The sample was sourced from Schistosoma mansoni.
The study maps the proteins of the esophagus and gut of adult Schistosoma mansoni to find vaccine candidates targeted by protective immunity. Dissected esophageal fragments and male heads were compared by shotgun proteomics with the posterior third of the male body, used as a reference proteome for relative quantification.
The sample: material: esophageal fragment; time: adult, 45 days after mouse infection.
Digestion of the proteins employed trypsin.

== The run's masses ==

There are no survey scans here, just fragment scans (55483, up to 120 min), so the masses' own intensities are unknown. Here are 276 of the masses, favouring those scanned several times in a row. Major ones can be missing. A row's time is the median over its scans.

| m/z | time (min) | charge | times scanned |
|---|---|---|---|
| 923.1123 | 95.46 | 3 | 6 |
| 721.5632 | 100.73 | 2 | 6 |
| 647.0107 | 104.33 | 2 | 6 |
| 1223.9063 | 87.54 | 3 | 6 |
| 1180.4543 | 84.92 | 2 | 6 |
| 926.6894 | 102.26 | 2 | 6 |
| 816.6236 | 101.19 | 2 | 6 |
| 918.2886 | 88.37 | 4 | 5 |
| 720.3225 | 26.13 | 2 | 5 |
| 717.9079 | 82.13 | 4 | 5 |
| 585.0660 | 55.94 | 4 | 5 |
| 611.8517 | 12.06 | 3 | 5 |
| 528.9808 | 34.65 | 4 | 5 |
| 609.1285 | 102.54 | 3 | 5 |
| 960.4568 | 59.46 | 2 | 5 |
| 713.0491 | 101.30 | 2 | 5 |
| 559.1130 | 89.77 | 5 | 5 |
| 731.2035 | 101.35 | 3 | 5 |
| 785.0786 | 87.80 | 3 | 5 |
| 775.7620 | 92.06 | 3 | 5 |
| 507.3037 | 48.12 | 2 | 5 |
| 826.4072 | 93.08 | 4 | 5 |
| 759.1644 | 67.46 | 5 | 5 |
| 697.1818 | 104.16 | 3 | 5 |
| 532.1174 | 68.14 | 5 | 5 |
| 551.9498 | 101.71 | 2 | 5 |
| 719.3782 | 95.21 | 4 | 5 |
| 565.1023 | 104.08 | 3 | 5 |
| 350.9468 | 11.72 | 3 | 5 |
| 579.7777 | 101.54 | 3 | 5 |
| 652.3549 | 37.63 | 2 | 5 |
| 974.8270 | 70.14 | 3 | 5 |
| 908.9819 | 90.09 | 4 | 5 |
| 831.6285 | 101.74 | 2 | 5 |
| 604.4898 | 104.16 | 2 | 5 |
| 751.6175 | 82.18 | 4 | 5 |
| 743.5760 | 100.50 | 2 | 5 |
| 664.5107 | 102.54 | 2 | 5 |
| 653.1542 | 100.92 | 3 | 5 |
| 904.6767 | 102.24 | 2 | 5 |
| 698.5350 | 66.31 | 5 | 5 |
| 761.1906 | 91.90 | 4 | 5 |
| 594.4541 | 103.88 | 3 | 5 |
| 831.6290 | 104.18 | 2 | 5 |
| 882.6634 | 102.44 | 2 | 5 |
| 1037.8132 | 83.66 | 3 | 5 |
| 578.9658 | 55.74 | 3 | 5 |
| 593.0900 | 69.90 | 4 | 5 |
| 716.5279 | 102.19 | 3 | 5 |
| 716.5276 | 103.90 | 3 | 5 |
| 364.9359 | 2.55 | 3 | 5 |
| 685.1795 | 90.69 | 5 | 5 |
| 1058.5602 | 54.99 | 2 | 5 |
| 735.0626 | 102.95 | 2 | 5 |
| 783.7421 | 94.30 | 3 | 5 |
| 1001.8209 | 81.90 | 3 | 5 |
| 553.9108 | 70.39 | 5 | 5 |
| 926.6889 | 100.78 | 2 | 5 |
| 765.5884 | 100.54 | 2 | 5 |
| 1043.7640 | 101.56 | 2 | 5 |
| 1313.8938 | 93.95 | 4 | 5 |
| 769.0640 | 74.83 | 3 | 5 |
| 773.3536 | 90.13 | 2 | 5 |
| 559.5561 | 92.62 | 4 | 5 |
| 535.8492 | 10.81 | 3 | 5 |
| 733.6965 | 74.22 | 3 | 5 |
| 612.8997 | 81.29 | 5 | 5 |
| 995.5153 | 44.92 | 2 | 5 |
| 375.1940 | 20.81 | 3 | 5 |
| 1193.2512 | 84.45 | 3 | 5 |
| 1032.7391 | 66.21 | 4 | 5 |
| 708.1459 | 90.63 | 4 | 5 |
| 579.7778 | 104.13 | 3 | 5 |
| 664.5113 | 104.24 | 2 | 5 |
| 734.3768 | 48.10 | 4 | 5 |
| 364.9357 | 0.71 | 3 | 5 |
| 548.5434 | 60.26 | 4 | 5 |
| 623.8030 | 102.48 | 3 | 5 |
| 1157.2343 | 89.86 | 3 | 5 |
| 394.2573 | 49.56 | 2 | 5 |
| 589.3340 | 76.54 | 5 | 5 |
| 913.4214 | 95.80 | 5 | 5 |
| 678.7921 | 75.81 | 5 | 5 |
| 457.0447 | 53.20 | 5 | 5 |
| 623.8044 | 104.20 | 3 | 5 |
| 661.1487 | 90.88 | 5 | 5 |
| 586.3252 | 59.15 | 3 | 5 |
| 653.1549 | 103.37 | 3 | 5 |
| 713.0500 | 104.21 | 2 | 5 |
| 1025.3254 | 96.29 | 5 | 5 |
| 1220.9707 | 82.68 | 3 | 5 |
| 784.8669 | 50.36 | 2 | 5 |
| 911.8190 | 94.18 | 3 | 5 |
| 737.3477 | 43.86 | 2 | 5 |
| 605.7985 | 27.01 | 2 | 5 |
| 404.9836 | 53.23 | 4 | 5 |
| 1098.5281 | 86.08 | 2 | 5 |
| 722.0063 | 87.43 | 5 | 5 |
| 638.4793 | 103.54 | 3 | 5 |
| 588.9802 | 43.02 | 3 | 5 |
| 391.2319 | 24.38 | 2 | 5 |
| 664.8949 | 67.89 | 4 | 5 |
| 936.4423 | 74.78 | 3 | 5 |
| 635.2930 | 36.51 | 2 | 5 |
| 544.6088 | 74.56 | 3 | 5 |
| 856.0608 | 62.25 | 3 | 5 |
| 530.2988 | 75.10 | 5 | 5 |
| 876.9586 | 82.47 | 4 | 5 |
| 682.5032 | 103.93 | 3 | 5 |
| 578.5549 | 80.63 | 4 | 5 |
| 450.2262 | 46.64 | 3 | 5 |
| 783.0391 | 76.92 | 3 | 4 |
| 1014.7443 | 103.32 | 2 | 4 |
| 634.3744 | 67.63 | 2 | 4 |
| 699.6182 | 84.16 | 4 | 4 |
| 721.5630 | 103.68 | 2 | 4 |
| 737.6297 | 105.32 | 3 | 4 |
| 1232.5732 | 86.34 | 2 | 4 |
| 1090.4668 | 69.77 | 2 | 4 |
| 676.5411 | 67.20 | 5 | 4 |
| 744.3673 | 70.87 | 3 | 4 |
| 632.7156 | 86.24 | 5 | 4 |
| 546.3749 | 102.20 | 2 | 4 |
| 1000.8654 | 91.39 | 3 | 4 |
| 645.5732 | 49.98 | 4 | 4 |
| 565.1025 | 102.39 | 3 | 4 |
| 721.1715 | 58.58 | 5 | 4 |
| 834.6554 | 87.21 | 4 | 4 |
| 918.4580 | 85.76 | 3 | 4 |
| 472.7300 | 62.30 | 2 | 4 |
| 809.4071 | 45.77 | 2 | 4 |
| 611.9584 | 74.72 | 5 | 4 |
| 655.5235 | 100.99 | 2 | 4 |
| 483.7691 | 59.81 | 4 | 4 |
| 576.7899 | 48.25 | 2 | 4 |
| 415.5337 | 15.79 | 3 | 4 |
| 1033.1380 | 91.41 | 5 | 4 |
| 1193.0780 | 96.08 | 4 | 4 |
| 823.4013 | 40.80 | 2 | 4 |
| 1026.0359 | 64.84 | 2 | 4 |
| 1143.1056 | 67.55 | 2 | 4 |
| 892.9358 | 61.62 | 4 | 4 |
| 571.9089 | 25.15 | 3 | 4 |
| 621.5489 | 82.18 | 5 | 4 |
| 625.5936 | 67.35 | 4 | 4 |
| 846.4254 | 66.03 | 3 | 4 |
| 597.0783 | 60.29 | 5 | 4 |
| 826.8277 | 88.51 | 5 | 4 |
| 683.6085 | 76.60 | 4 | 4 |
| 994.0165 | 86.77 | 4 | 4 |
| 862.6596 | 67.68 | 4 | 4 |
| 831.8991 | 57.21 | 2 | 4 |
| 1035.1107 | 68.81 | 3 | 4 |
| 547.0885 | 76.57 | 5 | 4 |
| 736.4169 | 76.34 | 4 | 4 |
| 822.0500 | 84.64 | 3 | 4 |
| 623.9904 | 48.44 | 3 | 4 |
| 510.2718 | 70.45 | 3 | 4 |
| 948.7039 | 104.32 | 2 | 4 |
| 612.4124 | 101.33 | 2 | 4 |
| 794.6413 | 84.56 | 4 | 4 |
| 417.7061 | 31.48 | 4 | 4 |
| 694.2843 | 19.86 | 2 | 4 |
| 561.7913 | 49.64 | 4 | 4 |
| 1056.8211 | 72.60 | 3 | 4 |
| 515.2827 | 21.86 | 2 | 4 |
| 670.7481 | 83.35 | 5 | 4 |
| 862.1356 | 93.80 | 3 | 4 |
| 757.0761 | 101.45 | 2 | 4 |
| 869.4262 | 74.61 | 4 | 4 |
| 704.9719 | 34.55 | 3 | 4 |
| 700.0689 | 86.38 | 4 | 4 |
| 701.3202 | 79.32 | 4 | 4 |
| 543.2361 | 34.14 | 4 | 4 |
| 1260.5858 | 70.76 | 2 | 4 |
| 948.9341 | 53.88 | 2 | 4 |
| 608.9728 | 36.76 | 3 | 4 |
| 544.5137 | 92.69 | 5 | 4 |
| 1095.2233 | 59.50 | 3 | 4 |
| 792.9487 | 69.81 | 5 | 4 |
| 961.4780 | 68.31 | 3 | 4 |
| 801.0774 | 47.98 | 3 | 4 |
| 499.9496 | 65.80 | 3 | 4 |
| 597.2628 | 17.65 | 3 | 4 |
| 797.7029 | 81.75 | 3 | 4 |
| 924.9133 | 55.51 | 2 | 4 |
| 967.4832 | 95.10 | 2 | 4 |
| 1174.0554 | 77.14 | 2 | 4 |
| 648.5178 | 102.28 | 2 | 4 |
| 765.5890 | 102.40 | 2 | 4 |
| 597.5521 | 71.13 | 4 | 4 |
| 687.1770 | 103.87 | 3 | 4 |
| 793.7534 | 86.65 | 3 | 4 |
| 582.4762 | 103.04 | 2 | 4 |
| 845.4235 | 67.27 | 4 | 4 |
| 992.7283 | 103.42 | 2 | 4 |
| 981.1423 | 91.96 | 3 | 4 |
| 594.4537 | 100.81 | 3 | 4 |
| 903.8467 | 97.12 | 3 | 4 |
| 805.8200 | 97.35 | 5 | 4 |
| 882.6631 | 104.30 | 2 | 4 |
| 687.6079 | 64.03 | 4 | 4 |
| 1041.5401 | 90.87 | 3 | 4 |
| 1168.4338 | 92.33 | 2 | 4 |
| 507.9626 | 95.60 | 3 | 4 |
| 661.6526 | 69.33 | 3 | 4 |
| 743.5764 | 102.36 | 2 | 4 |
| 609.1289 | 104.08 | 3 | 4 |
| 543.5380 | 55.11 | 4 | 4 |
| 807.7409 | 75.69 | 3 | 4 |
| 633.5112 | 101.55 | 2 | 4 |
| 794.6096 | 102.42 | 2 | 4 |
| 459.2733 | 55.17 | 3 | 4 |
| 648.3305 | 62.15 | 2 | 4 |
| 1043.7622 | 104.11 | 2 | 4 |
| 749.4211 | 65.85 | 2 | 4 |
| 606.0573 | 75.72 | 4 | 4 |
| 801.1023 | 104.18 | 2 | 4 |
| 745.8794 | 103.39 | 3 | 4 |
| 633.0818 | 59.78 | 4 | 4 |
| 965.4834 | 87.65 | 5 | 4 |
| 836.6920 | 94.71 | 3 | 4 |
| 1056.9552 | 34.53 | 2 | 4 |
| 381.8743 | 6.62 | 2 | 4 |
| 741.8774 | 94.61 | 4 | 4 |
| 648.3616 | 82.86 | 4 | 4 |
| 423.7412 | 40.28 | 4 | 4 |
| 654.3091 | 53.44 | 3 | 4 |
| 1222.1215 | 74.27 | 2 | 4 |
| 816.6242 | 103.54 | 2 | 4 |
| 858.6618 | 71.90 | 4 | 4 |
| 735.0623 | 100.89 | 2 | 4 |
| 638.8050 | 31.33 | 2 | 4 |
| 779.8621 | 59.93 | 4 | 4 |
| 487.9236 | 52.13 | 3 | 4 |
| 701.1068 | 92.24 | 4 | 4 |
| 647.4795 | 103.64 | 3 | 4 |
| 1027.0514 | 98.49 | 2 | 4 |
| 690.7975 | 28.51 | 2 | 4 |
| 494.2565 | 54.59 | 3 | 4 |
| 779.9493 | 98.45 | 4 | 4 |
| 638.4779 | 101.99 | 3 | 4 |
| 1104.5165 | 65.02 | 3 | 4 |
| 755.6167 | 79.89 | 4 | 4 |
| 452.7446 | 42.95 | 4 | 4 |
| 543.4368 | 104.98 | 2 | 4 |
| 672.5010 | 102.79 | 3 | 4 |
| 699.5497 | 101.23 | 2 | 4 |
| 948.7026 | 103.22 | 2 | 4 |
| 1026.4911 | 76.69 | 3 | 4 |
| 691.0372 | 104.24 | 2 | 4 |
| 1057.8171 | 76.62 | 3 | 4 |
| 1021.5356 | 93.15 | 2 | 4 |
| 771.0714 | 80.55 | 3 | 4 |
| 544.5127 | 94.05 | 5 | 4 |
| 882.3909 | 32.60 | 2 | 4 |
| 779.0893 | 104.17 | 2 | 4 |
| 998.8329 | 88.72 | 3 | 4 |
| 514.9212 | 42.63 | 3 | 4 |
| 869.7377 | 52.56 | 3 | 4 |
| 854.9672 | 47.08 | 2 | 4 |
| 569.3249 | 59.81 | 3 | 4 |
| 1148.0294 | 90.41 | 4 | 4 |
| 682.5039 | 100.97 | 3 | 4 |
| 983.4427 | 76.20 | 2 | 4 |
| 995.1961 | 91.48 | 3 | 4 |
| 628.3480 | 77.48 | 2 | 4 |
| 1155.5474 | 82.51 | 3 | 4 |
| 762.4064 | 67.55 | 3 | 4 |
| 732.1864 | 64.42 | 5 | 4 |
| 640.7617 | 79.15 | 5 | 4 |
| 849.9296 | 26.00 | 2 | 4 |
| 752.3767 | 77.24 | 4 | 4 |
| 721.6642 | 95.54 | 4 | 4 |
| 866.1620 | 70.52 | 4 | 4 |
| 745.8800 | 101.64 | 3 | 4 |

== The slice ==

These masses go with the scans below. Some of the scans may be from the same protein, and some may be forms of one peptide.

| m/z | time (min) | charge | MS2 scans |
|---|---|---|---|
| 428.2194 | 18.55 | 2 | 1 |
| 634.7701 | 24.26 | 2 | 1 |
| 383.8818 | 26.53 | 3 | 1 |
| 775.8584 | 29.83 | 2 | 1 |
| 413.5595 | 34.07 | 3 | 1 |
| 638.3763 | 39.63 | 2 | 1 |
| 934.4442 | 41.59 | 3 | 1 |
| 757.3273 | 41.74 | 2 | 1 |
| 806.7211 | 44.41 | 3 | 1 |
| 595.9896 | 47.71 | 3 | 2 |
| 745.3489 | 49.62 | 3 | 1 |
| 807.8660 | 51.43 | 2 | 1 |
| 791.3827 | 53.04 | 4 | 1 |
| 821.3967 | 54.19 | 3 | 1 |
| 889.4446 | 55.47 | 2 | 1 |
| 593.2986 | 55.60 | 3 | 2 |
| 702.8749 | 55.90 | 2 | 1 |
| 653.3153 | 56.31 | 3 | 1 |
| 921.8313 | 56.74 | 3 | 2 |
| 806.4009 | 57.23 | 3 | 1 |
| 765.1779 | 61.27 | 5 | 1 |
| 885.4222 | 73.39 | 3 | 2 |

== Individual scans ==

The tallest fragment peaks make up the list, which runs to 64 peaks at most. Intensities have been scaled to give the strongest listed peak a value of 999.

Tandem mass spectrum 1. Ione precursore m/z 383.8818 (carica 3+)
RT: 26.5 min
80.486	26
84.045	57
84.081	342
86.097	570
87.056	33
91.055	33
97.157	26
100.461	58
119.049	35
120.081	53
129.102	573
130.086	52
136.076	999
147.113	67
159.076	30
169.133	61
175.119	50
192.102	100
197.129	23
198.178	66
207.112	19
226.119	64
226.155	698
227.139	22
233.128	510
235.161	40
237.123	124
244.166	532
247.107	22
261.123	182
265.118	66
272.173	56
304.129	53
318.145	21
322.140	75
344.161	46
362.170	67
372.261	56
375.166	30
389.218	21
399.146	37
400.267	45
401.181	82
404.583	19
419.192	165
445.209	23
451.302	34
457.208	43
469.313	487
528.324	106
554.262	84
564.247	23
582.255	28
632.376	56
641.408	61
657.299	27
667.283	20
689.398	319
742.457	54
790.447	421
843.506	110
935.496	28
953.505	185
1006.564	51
Proposed peptide: VPYTGYPKPK (99%)
Protein: non-specific serine/threonine protein kinase (A0A5K4ELN3)
Ions assigned:
84.08	imm K-NH3
129.10	y1-H2O
130.09	y1-NH3
136.08	imm Y
147.11	y1
169.13	a2
197.13	b2
226.16	y2-H2O
227.14	y2-NH3
235.16	y4++
244.17	y2
304.13	int YTG-H2O
318.15	int GYP
322.14	int YTG
344.16	int PYT-H2O
362.17	int PYT
372.26	y3
389.22	int YPK
419.19	int PYTG
451.30	y4-H2O
469.31	y4
582.26	int PYTGY
632.38	y5
689.40	y6
790.45	y7
935.50	y8-H2O
953.51	y8
Further peaks fit a co-eluting peptide: IADKPYTTLQKPR/4 at m/z 383.47, with y1 175.12, y2 272.17, y3 400.27, y4 528.32, y5 641.41, y6 742.46, y7 843.51, y8 1006.56

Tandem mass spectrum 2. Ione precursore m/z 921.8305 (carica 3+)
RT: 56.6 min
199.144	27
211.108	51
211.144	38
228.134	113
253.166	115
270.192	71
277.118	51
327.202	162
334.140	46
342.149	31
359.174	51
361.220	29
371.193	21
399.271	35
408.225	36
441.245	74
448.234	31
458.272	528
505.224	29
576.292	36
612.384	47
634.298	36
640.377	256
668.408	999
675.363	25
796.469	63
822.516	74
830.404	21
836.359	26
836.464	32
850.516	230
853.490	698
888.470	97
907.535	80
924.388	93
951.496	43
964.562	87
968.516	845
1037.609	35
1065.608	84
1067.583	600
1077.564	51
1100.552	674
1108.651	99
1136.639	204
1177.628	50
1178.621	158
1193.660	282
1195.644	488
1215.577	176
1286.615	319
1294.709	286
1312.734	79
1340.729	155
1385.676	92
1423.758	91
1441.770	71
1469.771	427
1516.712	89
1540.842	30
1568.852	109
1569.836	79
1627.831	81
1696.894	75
Proposed peptide: IRPTTAPIGGTAGFEVQVDGQPLPSVR (99%)
Protein: non-specific serine/threonine protein kinase (A0A5K4ELN3)
Ions assigned:
211.14	int PI
228.13	int VQ
253.17	b2-NH3
270.19	b2
277.12	int FE
327.20	int VQV
334.14	int GFE
361.22	y3
371.19	int PTTA
441.25	y4-NH3
458.27	y4
612.38	a6
640.38	b6
668.41	y6
796.47	y7
822.52	a8
836.46	y8-NH3
850.52	b8
853.49	y8
907.54	b9
951.50	y9-NH3
964.56	b10
968.52	y9
1037.61	a11
1065.61	b11
1067.58	y10
1108.65	a12
1136.64	b12
1177.63	y11-H2O
1178.62	y11-NH3
1193.66	b13
1195.64	y11
1294.71	y12
1312.73	a14
1340.73	b14
1423.76	y13
1441.77	a15
1469.77	b15
1540.84	a16
1568.85	b16
1627.83	y15
1696.89	b17

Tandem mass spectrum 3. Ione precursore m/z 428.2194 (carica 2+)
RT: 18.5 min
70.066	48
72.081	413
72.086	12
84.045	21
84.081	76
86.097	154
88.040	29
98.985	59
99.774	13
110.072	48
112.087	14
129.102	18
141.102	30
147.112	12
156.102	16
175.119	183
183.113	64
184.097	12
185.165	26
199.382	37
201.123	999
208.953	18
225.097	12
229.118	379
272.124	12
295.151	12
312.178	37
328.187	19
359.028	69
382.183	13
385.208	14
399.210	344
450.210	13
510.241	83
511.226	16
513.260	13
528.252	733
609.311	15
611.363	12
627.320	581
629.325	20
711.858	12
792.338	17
Proposed peptide: DLVESHR (99%)
Protein: non-specific serine/threonine protein kinase (A0A5K4ELN3)
Ions assigned:
72.08	imm V
84.05	imm E-H2O
86.10	imm L/I
88.04	a1
110.07	imm H
112.09	imm R-NH3
175.12	y1
201.12	a2
225.10	int SH
229.12	b2
295.15	y2-NH3
312.18	y2
328.19	b3
382.18	y3-NH3
399.21	y3
510.24	y4-H2O
511.23	y4-NH3
528.25	y4
609.31	y5-H2O
627.32	y5

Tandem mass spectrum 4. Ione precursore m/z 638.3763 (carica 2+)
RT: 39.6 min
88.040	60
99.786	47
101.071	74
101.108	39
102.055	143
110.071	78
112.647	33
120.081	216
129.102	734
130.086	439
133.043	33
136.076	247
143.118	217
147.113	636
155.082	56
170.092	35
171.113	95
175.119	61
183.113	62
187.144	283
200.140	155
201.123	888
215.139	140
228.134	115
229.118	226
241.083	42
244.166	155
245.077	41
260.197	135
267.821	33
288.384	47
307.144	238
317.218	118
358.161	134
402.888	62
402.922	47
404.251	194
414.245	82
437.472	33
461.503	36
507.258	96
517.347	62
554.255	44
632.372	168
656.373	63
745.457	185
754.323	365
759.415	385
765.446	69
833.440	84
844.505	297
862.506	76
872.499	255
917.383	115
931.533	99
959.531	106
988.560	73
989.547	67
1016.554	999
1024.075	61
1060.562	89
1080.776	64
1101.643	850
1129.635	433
Proposed peptide: AVSRPTFISGLK (99%)
Protein: non-specific serine/threonine protein kinase (A0A5K4ELN3)
Ions assigned:
101.11	imm K
120.08	imm F
129.10	y1-H2O
130.09	y1-NH3
143.12	a2
147.11	y1
171.11	b2
183.11	int IS-H2O
201.12	int IS
260.20	y2
317.22	y3
404.25	y4
414.25	b4
759.42	b7
765.45	y7
844.51	a8
862.51	y8
872.50	b8
931.53	a9
959.53	b9
988.56	a10
1016.55	b10
1101.64	a11
1129.64	b11
Further peaks fit a co-eluting peptide: DLEYSC[+57.0215]SLC[+57.0215]K/2 at m/z 637.77, with b2 229.12, y2 307.14, b3 358.16, y4 507.26, y6 754.32, y7 917.38

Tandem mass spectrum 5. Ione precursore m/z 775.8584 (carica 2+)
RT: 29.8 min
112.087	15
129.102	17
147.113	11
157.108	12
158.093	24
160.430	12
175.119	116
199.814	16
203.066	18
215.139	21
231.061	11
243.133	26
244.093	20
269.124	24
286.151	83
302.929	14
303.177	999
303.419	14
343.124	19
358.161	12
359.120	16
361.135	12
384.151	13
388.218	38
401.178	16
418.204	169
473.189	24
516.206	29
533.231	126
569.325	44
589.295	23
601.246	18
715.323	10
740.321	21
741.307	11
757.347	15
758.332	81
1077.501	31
Proposed peptide: DSGTITC[+57.0215]QVSNPSGK (90%)
Protein: non-specific serine/threonine protein kinase (A0A5K4ELN3)
Ions assigned:
129.10	y1-H2O
147.11	y1
203.07	b2
343.12	b4-H2O
361.14	b4
388.22	y4
589.30	y6
1077.50	y10

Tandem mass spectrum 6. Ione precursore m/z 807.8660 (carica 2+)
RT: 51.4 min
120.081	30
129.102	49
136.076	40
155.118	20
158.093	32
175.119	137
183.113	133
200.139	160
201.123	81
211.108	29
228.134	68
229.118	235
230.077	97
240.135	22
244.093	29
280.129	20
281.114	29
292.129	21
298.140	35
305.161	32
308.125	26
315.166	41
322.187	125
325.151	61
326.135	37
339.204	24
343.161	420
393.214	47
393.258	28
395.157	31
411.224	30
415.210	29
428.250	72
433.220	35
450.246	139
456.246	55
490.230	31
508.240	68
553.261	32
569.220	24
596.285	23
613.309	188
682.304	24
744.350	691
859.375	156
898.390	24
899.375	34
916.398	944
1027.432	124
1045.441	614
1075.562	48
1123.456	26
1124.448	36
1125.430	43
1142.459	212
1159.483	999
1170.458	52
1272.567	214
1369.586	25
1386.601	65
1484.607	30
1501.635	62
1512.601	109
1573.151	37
Proposed peptide: LDNLNEGDMYQFR (99%)
Protein: non-specific serine/threonine protein kinase (A0A5K4ELN3)
Ions assigned:
120.08	imm F
136.08	imm Y
158.09	y1-NH3
175.12	y1
200.14	int NL-CO
201.12	a2
211.11	b2-H2O
228.13	int NL
229.12	b2
230.08	int DN
244.09	int NE
292.13	int YQ
305.16	y2-NH3
315.17	a3
322.19	y2
325.15	b3-H2O
326.14	b3-NH3
343.16	b3
428.25	a4
433.22	y3-NH3
450.25	y3
456.25	b4
553.26	b5-NH3
596.29	y4-NH3
613.31	y4
682.30	b6-NH3
744.35	y5
859.38	y6
898.39	y7-H2O
899.38	y7-NH3
916.40	y7
1027.43	y8-H2O
1045.44	y8
1142.46	y9-NH3
1159.48	y9
1272.57	y10
1369.59	y11-NH3
1386.60	y11
1484.61	y12-NH3
1501.64	y12

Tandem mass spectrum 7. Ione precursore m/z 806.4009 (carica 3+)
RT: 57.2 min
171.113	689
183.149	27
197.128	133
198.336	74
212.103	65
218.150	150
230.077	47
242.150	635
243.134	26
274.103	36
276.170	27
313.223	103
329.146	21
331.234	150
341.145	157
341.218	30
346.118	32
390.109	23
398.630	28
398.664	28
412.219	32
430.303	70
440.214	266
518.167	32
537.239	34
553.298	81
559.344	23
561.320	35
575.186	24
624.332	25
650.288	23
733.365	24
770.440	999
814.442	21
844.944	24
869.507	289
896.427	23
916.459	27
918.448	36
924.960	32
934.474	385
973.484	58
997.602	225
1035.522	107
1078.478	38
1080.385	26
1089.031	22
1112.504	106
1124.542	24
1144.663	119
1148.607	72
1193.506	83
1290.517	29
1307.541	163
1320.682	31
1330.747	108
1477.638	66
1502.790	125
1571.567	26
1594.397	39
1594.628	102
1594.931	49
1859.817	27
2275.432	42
Proposed peptide: VAAVNDC[+57.0215]GQGDWFKVPNEVIAK (99%)
Protein: non-specific serine/threonine protein kinase (A0A5K4ELN3)
Ions assigned:
171.11	b2
197.13	int VP
212.10	int PN
218.15	y2
230.08	int ND
242.15	b3
276.17	int FK
313.22	y3-H2O
329.15	int VND
331.23	y3
341.15	int PNE
341.22	b4
346.12	int C[+57.0215]GQ
390.11	int NDC[+57.0215]
430.30	y4
440.21	int VPNE
553.30	int PNEVI
559.34	y5
561.32	int WFKV
624.33	int PNEVIA
770.44	y7
869.51	y8
997.60	y9
1144.66	y10
1330.75	y11
1502.79	y13

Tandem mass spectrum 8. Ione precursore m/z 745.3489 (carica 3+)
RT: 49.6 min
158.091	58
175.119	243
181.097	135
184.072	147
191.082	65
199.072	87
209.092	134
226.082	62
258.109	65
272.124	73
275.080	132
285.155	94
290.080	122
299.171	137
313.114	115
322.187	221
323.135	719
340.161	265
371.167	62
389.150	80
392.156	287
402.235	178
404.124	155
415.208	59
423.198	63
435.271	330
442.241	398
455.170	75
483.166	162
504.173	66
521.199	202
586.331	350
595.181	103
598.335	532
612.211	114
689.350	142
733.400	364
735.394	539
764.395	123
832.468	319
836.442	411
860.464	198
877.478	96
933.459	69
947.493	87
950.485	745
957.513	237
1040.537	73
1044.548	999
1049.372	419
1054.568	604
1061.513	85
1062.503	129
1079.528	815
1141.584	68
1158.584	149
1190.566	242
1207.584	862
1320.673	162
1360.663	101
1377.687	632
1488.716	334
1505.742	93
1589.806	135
Proposed peptide: EPNC[+57.0215]EVQGLQENTHYLFR (99%)
Protein: non-specific serine/threonine protein kinase (A0A5K4ELN3)
Ions assigned:
158.09	y1-NH3
175.12	y1
209.09	b2-H2O
258.11	int QE
275.08	int NC[+57.0215]
285.16	int VQG
290.08	int C[+57.0215]E
299.17	int QGL
322.19	y2
323.14	b3-H2O
389.15	int C[+57.0215]EV
404.12	int NC[+57.0215]E
435.27	y3
483.17	b4-H2O
598.34	y4
612.21	b5-H2O
689.35	y11++
735.39	y5
836.44	y6
933.46	y7-NH3
950.49	y7
1061.51	y8-H2O
1062.50	y8-NH3
1079.53	y8
1190.57	y9-NH3
1207.58	y9
1320.67	y10
1360.66	y11-NH3
1377.69	y11
1488.72	y12-NH3
1505.74	y12

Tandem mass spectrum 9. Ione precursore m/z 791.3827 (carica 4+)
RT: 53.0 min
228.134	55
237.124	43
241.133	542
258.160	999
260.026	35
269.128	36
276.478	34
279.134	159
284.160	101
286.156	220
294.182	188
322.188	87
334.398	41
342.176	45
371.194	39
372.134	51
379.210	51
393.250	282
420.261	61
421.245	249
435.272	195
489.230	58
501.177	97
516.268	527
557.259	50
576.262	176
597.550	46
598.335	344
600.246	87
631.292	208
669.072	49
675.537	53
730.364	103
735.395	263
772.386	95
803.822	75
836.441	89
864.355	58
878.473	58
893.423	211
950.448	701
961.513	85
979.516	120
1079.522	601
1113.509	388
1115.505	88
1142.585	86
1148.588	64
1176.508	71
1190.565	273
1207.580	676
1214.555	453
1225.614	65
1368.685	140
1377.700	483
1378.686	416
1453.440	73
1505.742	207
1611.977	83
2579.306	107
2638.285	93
Proposed peptide: WVPVSSGSKEPNC[+57.0215]EVQGLQENTHYLFR isolated at M+1 (75%); else WVPVSSGSKEPN[+0.9840]C[+57.0215]EVQGLQENTHYLFR (10%)
Protein: non-specific serine/threonine protein kinase (A0A5K4ELN3)
Ions assigned (top candidate):
258.16	a2
284.16	int PVS
286.16	b2
322.19	y2
371.19	int LQE
372.13	int PNC[+57.0215]
435.27	y3
501.18	int EPNC[+57.0215]
598.34	y4
600.25	int PNC[+57.0215]EV
735.40	y5
836.44	y6
1079.52	y8
1190.57	y9-NH3
1207.58	y9
1377.70	y11
1505.74	y12

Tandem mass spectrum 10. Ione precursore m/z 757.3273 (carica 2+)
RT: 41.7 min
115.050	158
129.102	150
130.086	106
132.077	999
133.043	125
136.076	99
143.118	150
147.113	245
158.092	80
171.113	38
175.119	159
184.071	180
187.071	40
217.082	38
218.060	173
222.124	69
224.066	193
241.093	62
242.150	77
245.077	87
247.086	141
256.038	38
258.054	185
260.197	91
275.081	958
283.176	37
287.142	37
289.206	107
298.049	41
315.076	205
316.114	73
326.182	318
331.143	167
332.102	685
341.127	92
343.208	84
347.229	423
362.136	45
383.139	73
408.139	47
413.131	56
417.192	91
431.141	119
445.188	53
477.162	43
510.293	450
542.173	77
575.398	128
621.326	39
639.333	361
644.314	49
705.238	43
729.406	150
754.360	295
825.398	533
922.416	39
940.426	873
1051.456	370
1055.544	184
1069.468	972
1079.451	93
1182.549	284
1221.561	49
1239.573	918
Proposed peptide: NC[+57.0215]GLEDADEYSIK (99%)
Protein: non-specific serine/threonine protein kinase (A0A5K4ELN3)
Ions assigned:
129.10	y1-H2O
130.09	y1-NH3
133.04	imm C(cam)
136.08	imm Y
143.12	int GL-CO
147.11	y1
171.11	int GL
187.07	int DA
217.08	int ED-CO
218.06	int C[+57.0215]G
245.08	int ED
247.09	a2
258.05	b2-NH3
260.20	y2
275.08	b2
315.08	b3-NH3
316.11	int EDA
331.14	int C[+57.0215]GL
332.10	b3
347.23	y3
408.14	int DEY
417.19	a4
431.14	int EDAD
445.19	b4
510.29	y4
621.33	y5-H2O
639.33	y5
754.36	y6
825.40	y7
922.42	y8-H2O
940.43	y8
1051.46	y9-H2O
1069.47	y9
1182.55	y10
1221.56	y11-H2O
1239.57	y11

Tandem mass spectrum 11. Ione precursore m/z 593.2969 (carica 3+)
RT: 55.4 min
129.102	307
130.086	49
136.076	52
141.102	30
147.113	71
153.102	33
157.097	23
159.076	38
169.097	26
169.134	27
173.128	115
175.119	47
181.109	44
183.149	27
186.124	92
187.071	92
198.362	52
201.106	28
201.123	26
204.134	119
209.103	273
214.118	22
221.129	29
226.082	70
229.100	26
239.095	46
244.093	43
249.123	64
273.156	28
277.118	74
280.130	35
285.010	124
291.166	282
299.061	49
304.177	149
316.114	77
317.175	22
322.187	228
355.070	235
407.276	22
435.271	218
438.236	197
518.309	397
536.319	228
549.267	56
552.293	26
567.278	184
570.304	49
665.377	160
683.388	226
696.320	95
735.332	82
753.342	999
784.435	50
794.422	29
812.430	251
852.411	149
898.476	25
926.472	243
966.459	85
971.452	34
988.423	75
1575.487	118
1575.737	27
Proposed peptide: HAIITFENVGEEFSGK (99%)
Protein: non-specific serine/threonine protein kinase (A0A5K4ELN3)
Ions assigned:
129.10	y1-H2O
130.09	y1-NH3
147.11	y1
157.10	int VG
159.08	int GE-CO
181.11	a2
186.12	y2-H2O
187.07	int GE
204.13	y2
209.10	b2
214.12	int NV
221.13	int TF-CO
226.08	int EN-H2O
244.09	int EN
249.12	int TF
273.16	y3-H2O
277.12	int FE
291.17	y3
304.18	b3-H2O
316.11	int GEE
322.19	b3
407.28	a4
435.27	b4
438.24	y4
518.31	b5-H2O
536.32	b5
549.27	y5-H2O
567.28	y5
665.38	b6-H2O
683.39	b6
696.32	y6
735.33	y7-H2O
753.34	y7
784.44	a7
794.42	b7-H2O
812.43	b7
852.41	y8
898.48	a8
926.47	b8
966.46	y9

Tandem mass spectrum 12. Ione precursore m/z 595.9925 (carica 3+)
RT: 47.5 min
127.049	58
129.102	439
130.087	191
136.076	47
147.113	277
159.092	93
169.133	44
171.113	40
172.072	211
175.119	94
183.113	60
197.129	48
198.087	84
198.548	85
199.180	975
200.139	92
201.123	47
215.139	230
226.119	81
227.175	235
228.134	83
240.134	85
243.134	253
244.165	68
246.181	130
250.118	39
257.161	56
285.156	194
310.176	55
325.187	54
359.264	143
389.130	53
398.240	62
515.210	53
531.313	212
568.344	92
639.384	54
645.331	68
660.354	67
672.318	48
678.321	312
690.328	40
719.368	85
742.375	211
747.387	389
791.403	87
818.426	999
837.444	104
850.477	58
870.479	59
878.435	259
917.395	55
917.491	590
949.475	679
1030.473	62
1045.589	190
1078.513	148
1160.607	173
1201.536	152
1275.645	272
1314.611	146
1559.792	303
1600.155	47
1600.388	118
Proposed peptide: ILGNIDDKVASEGDLVK (99%)
Protein: non-specific serine/threonine protein kinase (A0A5K4ELN3)
Ions assigned:
129.10	y1-H2O
130.09	y1-NH3
147.11	y1
171.11	int LG
172.07	int GN
199.18	a2
200.14	int NI-CO
227.18	b2
228.13	int NI
246.18	y2
285.16	int LGN
359.26	y3
389.13	int SEGD
398.24	b4
531.31	y5
660.35	y6
747.39	y7
818.43	y8
917.49	y9
1045.59	y10
1160.61	y11
1275.65	y12
1559.79	y15

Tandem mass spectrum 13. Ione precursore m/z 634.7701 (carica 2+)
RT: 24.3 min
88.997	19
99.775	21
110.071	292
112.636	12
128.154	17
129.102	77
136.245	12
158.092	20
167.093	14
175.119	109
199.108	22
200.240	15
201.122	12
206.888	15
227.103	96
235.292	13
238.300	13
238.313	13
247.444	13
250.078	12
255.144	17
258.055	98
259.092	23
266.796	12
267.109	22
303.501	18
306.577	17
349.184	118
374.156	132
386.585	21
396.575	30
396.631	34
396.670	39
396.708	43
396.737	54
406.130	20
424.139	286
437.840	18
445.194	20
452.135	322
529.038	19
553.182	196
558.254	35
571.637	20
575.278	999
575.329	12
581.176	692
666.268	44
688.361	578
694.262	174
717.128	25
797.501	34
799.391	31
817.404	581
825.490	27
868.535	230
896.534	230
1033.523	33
Proposed peptide: C[+57.0215]N[-17.0265]GHELPESSR (75%)
Protein: non-specific serine/threonine protein kinase (A0A5K4ELN3), if the peptide is right
Ions assigned:
110.07	imm H
158.09	y1-NH3
175.12	y1
199.11	int PE-CO
227.10	int PE
258.06	b2
267.11	int HE
349.18	y3
424.14	a4
452.14	b4
553.18	a5
558.25	y5-NH3
575.28	y5
581.18	b5
666.27	a6
688.36	y6
694.26	b6
799.39	y7-H2O
817.40	y7

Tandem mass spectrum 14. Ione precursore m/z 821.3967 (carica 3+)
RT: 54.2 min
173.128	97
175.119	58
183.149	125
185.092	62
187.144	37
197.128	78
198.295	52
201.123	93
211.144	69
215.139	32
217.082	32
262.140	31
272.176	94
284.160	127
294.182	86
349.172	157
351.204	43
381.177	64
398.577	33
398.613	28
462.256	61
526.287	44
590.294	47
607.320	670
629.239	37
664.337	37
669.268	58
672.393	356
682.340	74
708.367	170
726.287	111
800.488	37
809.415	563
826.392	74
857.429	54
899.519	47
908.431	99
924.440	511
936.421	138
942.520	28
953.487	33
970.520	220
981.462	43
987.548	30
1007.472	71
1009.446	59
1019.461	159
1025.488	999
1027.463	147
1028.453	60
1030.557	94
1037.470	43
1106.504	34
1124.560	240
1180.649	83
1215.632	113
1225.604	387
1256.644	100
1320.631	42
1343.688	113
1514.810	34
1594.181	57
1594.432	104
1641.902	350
Proposed peptide: ITSPPGEC[+57.0215]QGPITVTDTTPFSTR (99%)
Protein: non-specific serine/threonine protein kinase (A0A5K4ELN3)
Ions assigned:
173.13	int TV-CO
175.12	y1
183.15	int PI-CO
185.09	int SP
187.14	a2
197.13	b2-H2O
201.12	int TV
211.14	int PI
215.14	b2
217.08	int TD
284.16	b3-H2O
381.18	int PPGE
590.29	y5-NH3
607.32	y5
629.24	int PGEC[+57.0215]QG
669.27	int PPGEC[+57.0215]Q
682.34	b7
708.37	y6
809.42	y7
924.44	y8
1007.47	y9-H2O
1009.45	b10-H2O
1025.49	y9
1124.56	y10
1225.60	y11
1320.63	b13-H2O

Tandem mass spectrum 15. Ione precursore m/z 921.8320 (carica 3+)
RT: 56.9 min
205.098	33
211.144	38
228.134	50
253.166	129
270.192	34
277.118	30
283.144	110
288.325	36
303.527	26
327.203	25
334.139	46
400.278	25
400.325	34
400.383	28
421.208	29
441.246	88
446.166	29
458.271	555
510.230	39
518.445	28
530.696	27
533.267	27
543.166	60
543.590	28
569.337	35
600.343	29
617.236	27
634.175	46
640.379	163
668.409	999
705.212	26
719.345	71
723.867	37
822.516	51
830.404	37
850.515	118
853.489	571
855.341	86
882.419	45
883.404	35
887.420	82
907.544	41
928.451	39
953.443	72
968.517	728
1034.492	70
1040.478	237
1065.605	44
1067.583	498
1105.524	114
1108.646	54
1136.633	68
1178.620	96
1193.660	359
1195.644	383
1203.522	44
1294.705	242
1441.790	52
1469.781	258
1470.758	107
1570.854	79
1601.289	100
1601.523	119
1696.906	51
The same precursor as scan 2 and at about the same time. The peaks in common include that scan's b17, y4, y6, y8, y9, y10, y11 and y12.
Proposed peptide: IRPTTAPIGGTAGFEVQVDGQPLPSVR (99%)
Protein: non-specific serine/threonine protein kinase (A0A5K4ELN3)
Ions assigned:
205.10	int GF
211.14	int PI
228.13	int VQ
253.17	b2-NH3
270.19	b2
277.12	int FE
327.20	int VQV
334.14	int GFE
441.25	y4-NH3
458.27	y4
569.34	b5
640.38	b6
668.41	y6
822.52	a8
850.52	b8
853.49	y8
907.54	b9
968.52	y9
1065.61	b11
1067.58	y10
1108.65	a12
1136.63	b12
1178.62	y11-NH3
1193.66	b13
1195.64	y11
1294.71	y12
1469.78	b15
1696.91	b17

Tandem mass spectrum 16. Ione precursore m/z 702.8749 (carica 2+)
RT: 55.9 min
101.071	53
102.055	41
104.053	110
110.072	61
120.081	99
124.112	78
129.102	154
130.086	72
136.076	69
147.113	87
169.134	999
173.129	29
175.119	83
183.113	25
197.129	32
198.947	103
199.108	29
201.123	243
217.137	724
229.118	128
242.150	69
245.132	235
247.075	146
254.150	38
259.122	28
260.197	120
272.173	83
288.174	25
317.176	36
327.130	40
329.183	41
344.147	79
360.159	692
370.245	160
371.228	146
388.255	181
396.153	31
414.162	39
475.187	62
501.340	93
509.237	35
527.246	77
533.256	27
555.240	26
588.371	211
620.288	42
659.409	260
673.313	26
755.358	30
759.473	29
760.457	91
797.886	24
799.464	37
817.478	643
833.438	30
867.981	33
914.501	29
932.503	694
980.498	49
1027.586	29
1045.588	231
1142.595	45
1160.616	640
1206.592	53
Proposed peptide: LMDLDGTASIQLK (99%)
Protein: non-specific serine/threonine protein kinase (A0A5K4ELN3)
Ions assigned:
101.07	imm Q
104.05	imm M
129.10	y1-H2O
130.09	y1-NH3
147.11	y1
173.13	int SI-CO
183.11	int SI-H2O
201.12	int SI
217.14	a2
229.12	int DL
242.15	int IQ
245.13	b2
247.08	int MD
260.20	y2
329.18	int SIQ
344.15	int DLD
360.16	b3
370.25	y3-H2O
371.23	y3-NH3
388.26	y3
475.19	int MDLD
501.34	y4
588.37	y5
659.41	y6
760.46	y7
799.46	y8-H2O
817.48	y8
914.50	y9-H2O
932.50	y9
1027.59	y10-H2O
1045.59	y10
1142.60	y11-H2O
1160.62	y11

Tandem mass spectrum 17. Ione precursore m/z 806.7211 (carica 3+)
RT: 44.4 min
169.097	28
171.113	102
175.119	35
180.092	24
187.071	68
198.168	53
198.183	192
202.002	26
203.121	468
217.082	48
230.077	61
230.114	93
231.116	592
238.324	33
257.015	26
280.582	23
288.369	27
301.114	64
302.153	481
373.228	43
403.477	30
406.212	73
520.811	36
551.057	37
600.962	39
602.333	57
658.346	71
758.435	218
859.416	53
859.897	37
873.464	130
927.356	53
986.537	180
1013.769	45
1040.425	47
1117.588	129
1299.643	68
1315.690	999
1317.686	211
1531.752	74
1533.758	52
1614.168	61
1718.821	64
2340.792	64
Proposed peptide: VMAVNDAGESEPTMIDRPVC[+57.0215]VK (99%)
Protein: non-specific serine/threonine protein kinase (A0A5K4ELN3)
Ions assigned:
171.11	int AV
187.07	int DA
203.12	a2
217.08	int ES
230.08	int ND
231.12	b2
301.11	int NDA
302.15	b3
406.21	y3
602.33	y5
658.35	y11++
758.44	y6
859.42	y15++
873.46	y7
986.54	y8
1117.59	y9
1315.69	y11
1531.75	y13

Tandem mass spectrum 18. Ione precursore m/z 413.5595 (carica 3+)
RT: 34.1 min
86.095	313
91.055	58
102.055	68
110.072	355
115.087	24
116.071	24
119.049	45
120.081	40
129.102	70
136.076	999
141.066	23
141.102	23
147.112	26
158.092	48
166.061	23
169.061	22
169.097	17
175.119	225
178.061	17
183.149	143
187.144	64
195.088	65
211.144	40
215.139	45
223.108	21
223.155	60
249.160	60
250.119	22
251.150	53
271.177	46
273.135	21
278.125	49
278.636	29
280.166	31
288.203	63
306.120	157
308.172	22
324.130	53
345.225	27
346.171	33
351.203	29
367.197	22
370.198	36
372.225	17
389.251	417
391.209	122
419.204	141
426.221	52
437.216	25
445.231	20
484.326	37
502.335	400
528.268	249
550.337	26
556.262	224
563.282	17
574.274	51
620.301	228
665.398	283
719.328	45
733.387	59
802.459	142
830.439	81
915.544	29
Proposed peptide: EGHIHYLTIR (99%)
Protein: non-specific serine/threonine protein kinase (A0A5K4ELN3)
Ions assigned:
86.10	imm L/I
102.06	a1
110.07	imm H
136.08	imm Y
158.09	y1-NH3
169.06	b2-H2O
175.12	y1
187.14	int LT-CO
195.09	int GH
215.14	int LT
223.16	int HI-CO
251.15	int HI
271.18	y2-NH3
278.64	b5-H2O++
288.20	y2
306.12	b3-H2O
308.17	int GHI
324.13	b3
372.23	y3-NH3
389.25	y3
419.20	b4-H2O
437.22	b4
445.23	int GHIH
484.33	y4-H2O
502.34	y4
556.26	b5-H2O
574.27	b5
665.40	y5
719.33	b6-H2O
802.46	y6
915.54	y7
Further peaks fit a co-eluting peptide: APLSVTSYPIGHNHR/4 at m/z 412.97, with b2 169.10, y3 426.22, y4 563.28, y5 620.30, y6 733.39, y7 830.44

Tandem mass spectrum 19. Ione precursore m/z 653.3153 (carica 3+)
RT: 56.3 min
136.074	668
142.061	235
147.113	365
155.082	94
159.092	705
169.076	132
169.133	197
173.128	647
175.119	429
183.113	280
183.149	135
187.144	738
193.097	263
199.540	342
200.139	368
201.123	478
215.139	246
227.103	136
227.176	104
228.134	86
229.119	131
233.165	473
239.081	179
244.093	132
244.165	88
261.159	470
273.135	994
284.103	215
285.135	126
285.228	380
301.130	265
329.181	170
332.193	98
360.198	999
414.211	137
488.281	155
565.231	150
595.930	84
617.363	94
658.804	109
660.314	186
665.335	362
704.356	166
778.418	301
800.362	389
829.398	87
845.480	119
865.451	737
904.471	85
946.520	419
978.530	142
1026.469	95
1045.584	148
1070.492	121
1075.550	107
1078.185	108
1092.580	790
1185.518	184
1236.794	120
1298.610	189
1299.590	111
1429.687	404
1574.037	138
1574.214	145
Proposed peptide: NWIDLSWSRPNNDGGAR (90%)
Protein: non-specific serine/threonine protein kinase (A0A5K4ELN3)
Ions assigned:
159.09	imm W
175.12	y1
273.14	a2
284.10	b2-NH3
301.13	b2
360.20	y4
414.21	b3
658.80	y12++
800.36	y8
829.40	y15++
1026.47	y10-NH3
1298.61	y12-H2O
1299.59	y12-NH3
1429.69	y13

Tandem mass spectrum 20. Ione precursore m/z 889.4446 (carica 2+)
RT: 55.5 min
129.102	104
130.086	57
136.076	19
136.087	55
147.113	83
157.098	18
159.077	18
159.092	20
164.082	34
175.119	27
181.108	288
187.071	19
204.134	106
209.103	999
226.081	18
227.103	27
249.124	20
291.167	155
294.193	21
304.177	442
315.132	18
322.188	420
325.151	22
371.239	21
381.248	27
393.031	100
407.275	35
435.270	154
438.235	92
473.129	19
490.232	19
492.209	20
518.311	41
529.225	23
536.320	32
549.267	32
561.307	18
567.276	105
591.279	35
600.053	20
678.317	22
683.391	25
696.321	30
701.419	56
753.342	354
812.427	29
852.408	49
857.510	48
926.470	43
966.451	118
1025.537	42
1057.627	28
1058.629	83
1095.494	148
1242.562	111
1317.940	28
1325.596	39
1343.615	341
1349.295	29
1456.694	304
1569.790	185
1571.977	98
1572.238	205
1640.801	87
The same neutral mass as scan 11, in a different charge state and at about the same time. Recurring here: that scan's y2, y3, y4, y5, y6, y7, y8 and y9.
Proposed peptide: HAIITFENVGEEFSGK (99%)
Protein: non-specific serine/threonine protein kinase (A0A5K4ELN3)
Ions assigned:
129.10	y1-H2O
130.09	y1-NH3
147.11	y1
157.10	int VG
159.08	int GE-CO
181.11	a2
187.07	int GE
204.13	y2
209.10	b2
249.12	int TF
291.17	y3
294.19	a3
304.18	b3-H2O
322.19	b3
407.28	a4
435.27	b4
438.24	y4
490.23	int FENV
492.21	int TFEN
518.31	b5-H2O
536.32	b5
549.27	y5-H2O
567.28	y5
683.39	b6
696.32	y6
753.34	y7
812.43	b7
852.41	y8
926.47	b8
966.45	y9
1025.54	b9
1095.49	y10
1242.56	y11
1325.60	y12-H2O
1343.62	y12
1456.69	y13
1569.79	y14
1640.80	y15

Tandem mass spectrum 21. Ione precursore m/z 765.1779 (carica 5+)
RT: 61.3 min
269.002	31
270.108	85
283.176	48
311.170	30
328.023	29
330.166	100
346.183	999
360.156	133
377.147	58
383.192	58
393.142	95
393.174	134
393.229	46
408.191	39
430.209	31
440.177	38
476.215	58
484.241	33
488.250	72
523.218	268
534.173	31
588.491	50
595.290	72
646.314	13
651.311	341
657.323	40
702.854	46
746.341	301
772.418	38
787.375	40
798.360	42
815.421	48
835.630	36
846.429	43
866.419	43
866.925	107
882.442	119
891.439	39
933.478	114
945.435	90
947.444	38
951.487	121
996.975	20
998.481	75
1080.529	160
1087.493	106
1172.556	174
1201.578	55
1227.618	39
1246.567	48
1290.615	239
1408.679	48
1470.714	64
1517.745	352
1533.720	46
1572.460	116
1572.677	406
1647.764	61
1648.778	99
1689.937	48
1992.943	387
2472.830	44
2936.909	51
Proposed peptide: YPFDKPGKPGDLTANEVGGDFVNLTWTRPSTDGGGR (90%)
Protein: non-specific serine/threonine protein kinase (A0A5K4ELN3)
Ions assigned:
270.11	int PGD
283.18	int KPG
330.17	int DLT
346.18	y4
360.16	int PFD
377.15	int GGDF
383.19	int PGDL
408.19	b3
476.22	int DFVN
484.24	int PGDLT
488.25	int PFDK
523.22	b4
595.29	y11++
651.31	b5
746.34	y8
787.38	b7-H2O
882.44	y16++
933.48	b8
996.98	y19++
1201.58	b23-NH3++
1290.62	y12
1470.71	b14-NH3
1517.75	y14
1992.94	y19

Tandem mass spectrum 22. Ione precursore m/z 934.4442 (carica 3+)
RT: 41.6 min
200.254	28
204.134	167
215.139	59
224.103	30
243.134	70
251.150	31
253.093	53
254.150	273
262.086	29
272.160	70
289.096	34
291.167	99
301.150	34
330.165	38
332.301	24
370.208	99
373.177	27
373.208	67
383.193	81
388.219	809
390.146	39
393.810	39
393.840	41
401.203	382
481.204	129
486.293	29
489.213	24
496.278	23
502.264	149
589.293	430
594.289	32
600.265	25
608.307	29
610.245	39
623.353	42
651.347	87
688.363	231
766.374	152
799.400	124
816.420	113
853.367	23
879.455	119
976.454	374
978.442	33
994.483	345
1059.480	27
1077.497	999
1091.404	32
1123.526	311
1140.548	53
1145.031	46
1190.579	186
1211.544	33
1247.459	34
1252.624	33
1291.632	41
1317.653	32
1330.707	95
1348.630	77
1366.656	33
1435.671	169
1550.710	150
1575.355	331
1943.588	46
Against scan 5, the neutral mass is about 1250.61 Da heavier. The peaks in common include scan 5's y4, y6 and y10.
Proposed peptide: ASIEIHDLDEKDSGTITC[+57.0215]QVSNPSGK (99%)
Protein: non-specific serine/threonine protein kinase (A0A5K4ELN3)
Ions assigned:
204.13	y2
215.14	int TI
243.13	int IE
251.15	int IH
253.09	int HD
254.15	b3-H2O
262.09	int TC[+57.0215]
272.16	b3
289.10	int C[+57.0215]Q
291.17	y3
301.15	int VSN
330.17	int SIE
370.21	y4-H2O
373.21	a4
383.19	b4-H2O
388.22	y4
390.15	int TC[+57.0215]Q
401.20	b4
481.20	int HDLD
489.21	int TC[+57.0215]QV
496.28	b5-H2O
502.26	y5
589.29	y6
623.35	a6
651.35	b6
688.36	y7
766.37	b7
799.40	y8-NH3
816.42	y8
879.46	b8
976.45	y9
994.48	b9
1059.48	y10-H2O
1077.50	y10
1123.53	b10
1190.58	y11
1291.63	y12
1366.66	b12
1550.71	y15

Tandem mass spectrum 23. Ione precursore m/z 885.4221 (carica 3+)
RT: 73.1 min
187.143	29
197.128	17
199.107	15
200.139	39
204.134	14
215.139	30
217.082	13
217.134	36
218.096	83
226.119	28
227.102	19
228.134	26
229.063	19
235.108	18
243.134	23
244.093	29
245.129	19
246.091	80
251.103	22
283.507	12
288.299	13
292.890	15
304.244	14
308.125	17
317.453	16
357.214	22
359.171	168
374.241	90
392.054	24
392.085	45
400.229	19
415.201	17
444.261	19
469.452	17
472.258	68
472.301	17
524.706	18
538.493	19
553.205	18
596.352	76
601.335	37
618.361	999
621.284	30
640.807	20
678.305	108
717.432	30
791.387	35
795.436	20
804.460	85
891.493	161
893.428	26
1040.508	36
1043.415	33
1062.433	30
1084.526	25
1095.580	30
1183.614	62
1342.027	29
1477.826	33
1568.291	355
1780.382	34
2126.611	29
Proposed peptide: NMSGYYTLEIGNESGFSSVPFNLK (90%)
Protein: non-specific serine/threonine protein kinase (A0A5K4ELN3)
Ions assigned:
187.14	int TL-CO
197.13	int VP
200.14	int NL-CO
215.14	int TL
217.08	int ES
217.13	int PF-CO
218.10	a2
228.13	int NL
229.06	b2-NH3
235.11	int FS
243.13	int LE
244.09	int NE
245.13	int PF
246.09	b2
308.13	int SGY
357.21	y3-NH3
359.17	int PFN
374.24	y3
472.26	int PFNL
553.21	b5
601.34	y5-NH3
618.36	y5
717.43	y6
804.46	y7
891.49	y8
1095.58	y10

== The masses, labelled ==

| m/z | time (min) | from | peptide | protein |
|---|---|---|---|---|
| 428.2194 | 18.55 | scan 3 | DLVESHR | non-specific serine/threonine protein kinase (A0A5K4ELN3) |
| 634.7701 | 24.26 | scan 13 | C[+57.0215]N[-17.0265]GHELPESSR (uncertain) | non-specific serine/threonine protein kinase (A0A5K4ELN3), if the peptide is right |
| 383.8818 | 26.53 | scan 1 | VPYTGYPKPK | non-specific serine/threonine protein kinase (A0A5K4ELN3) |
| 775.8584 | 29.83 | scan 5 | DSGTITC[+57.0215]QVSNPSGK | non-specific serine/threonine protein kinase (A0A5K4ELN3) |
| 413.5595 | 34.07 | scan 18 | EGHIHYLTIR | non-specific serine/threonine protein kinase (A0A5K4ELN3) |
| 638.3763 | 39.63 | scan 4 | AVSRPTFISGLK | non-specific serine/threonine protein kinase (A0A5K4ELN3) |
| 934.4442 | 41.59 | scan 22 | ASIEIHDLDEKDSGTITC[+57.0215]QVSNPSGK | non-specific serine/threonine protein kinase (A0A5K4ELN3) |
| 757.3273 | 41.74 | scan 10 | NC[+57.0215]GLEDADEYSIK | non-specific serine/threonine protein kinase (A0A5K4ELN3) |
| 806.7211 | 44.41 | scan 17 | VMAVNDAGESEPTMIDRPVC[+57.0215]VK | non-specific serine/threonine protein kinase (A0A5K4ELN3) |
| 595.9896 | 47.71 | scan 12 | ILGNIDDKVASEGDLVK | non-specific serine/threonine protein kinase (A0A5K4ELN3) |
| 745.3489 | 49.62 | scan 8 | EPNC[+57.0215]EVQGLQENTHYLFR | non-specific serine/threonine protein kinase (A0A5K4ELN3) |
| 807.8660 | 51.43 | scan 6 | LDNLNEGDMYQFR | non-specific serine/threonine protein kinase (A0A5K4ELN3) |
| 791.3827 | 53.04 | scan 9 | WVPVSSGSKEPNC[+57.0215]EVQGLQENTHYLFR isolated at M+1 (uncertain) | non-specific serine/threonine protein kinase (A0A5K4ELN3) |
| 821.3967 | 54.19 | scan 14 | ITSPPGEC[+57.0215]QGPITVTDTTPFSTR | non-specific serine/threonine protein kinase (A0A5K4ELN3) |
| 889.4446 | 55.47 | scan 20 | HAIITFENVGEEFSGK | non-specific serine/threonine protein kinase (A0A5K4ELN3) |
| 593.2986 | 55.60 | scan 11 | HAIITFENVGEEFSGK | non-specific serine/threonine protein kinase (A0A5K4ELN3) |
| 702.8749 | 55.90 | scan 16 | LMDLDGTASIQLK | non-specific serine/threonine protein kinase (A0A5K4ELN3) |
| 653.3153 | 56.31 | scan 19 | NWIDLSWSRPNNDGGAR | non-specific serine/threonine protein kinase (A0A5K4ELN3) |
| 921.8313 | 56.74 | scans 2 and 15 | IRPTTAPIGGTAGFEVQVDGQPLPSVR | non-specific serine/threonine protein kinase (A0A5K4ELN3) |
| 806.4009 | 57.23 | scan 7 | VAAVNDC[+57.0215]GQGDWFKVPNEVIAK | non-specific serine/threonine protein kinase (A0A5K4ELN3) |
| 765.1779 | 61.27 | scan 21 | YPFDKPGKPGDLTANEVGGDFVNLTWTRPSTDGGGR | non-specific serine/threonine protein kinase (A0A5K4ELN3) |
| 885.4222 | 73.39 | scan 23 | NMSGYYTLEIGNESGFSSVPFNLK | non-specific serine/threonine protein kinase (A0A5K4ELN3) |

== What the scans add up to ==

- Scans 1, 2, 3, 4, 5, 6, 7, 8, 9, 10, 11, 12, 14, 15, 16, 17, 18, 19, 20, 21, 22 and 23: 20 peptides of non-specific serine/threonine protein kinase (A0A5K4ELN3). These scans cover residues 4606-4622, 4655-4667, 4703-4729, 4754-4779, 4794-4810, 4840-4852, 4857-4903, 4932-5016, 5060-5081, 5085-5096, 5128-5134, 5140-5162, 5206-5215 and 5239-5254 of its 6393 residues. Scan 13 may belong here too.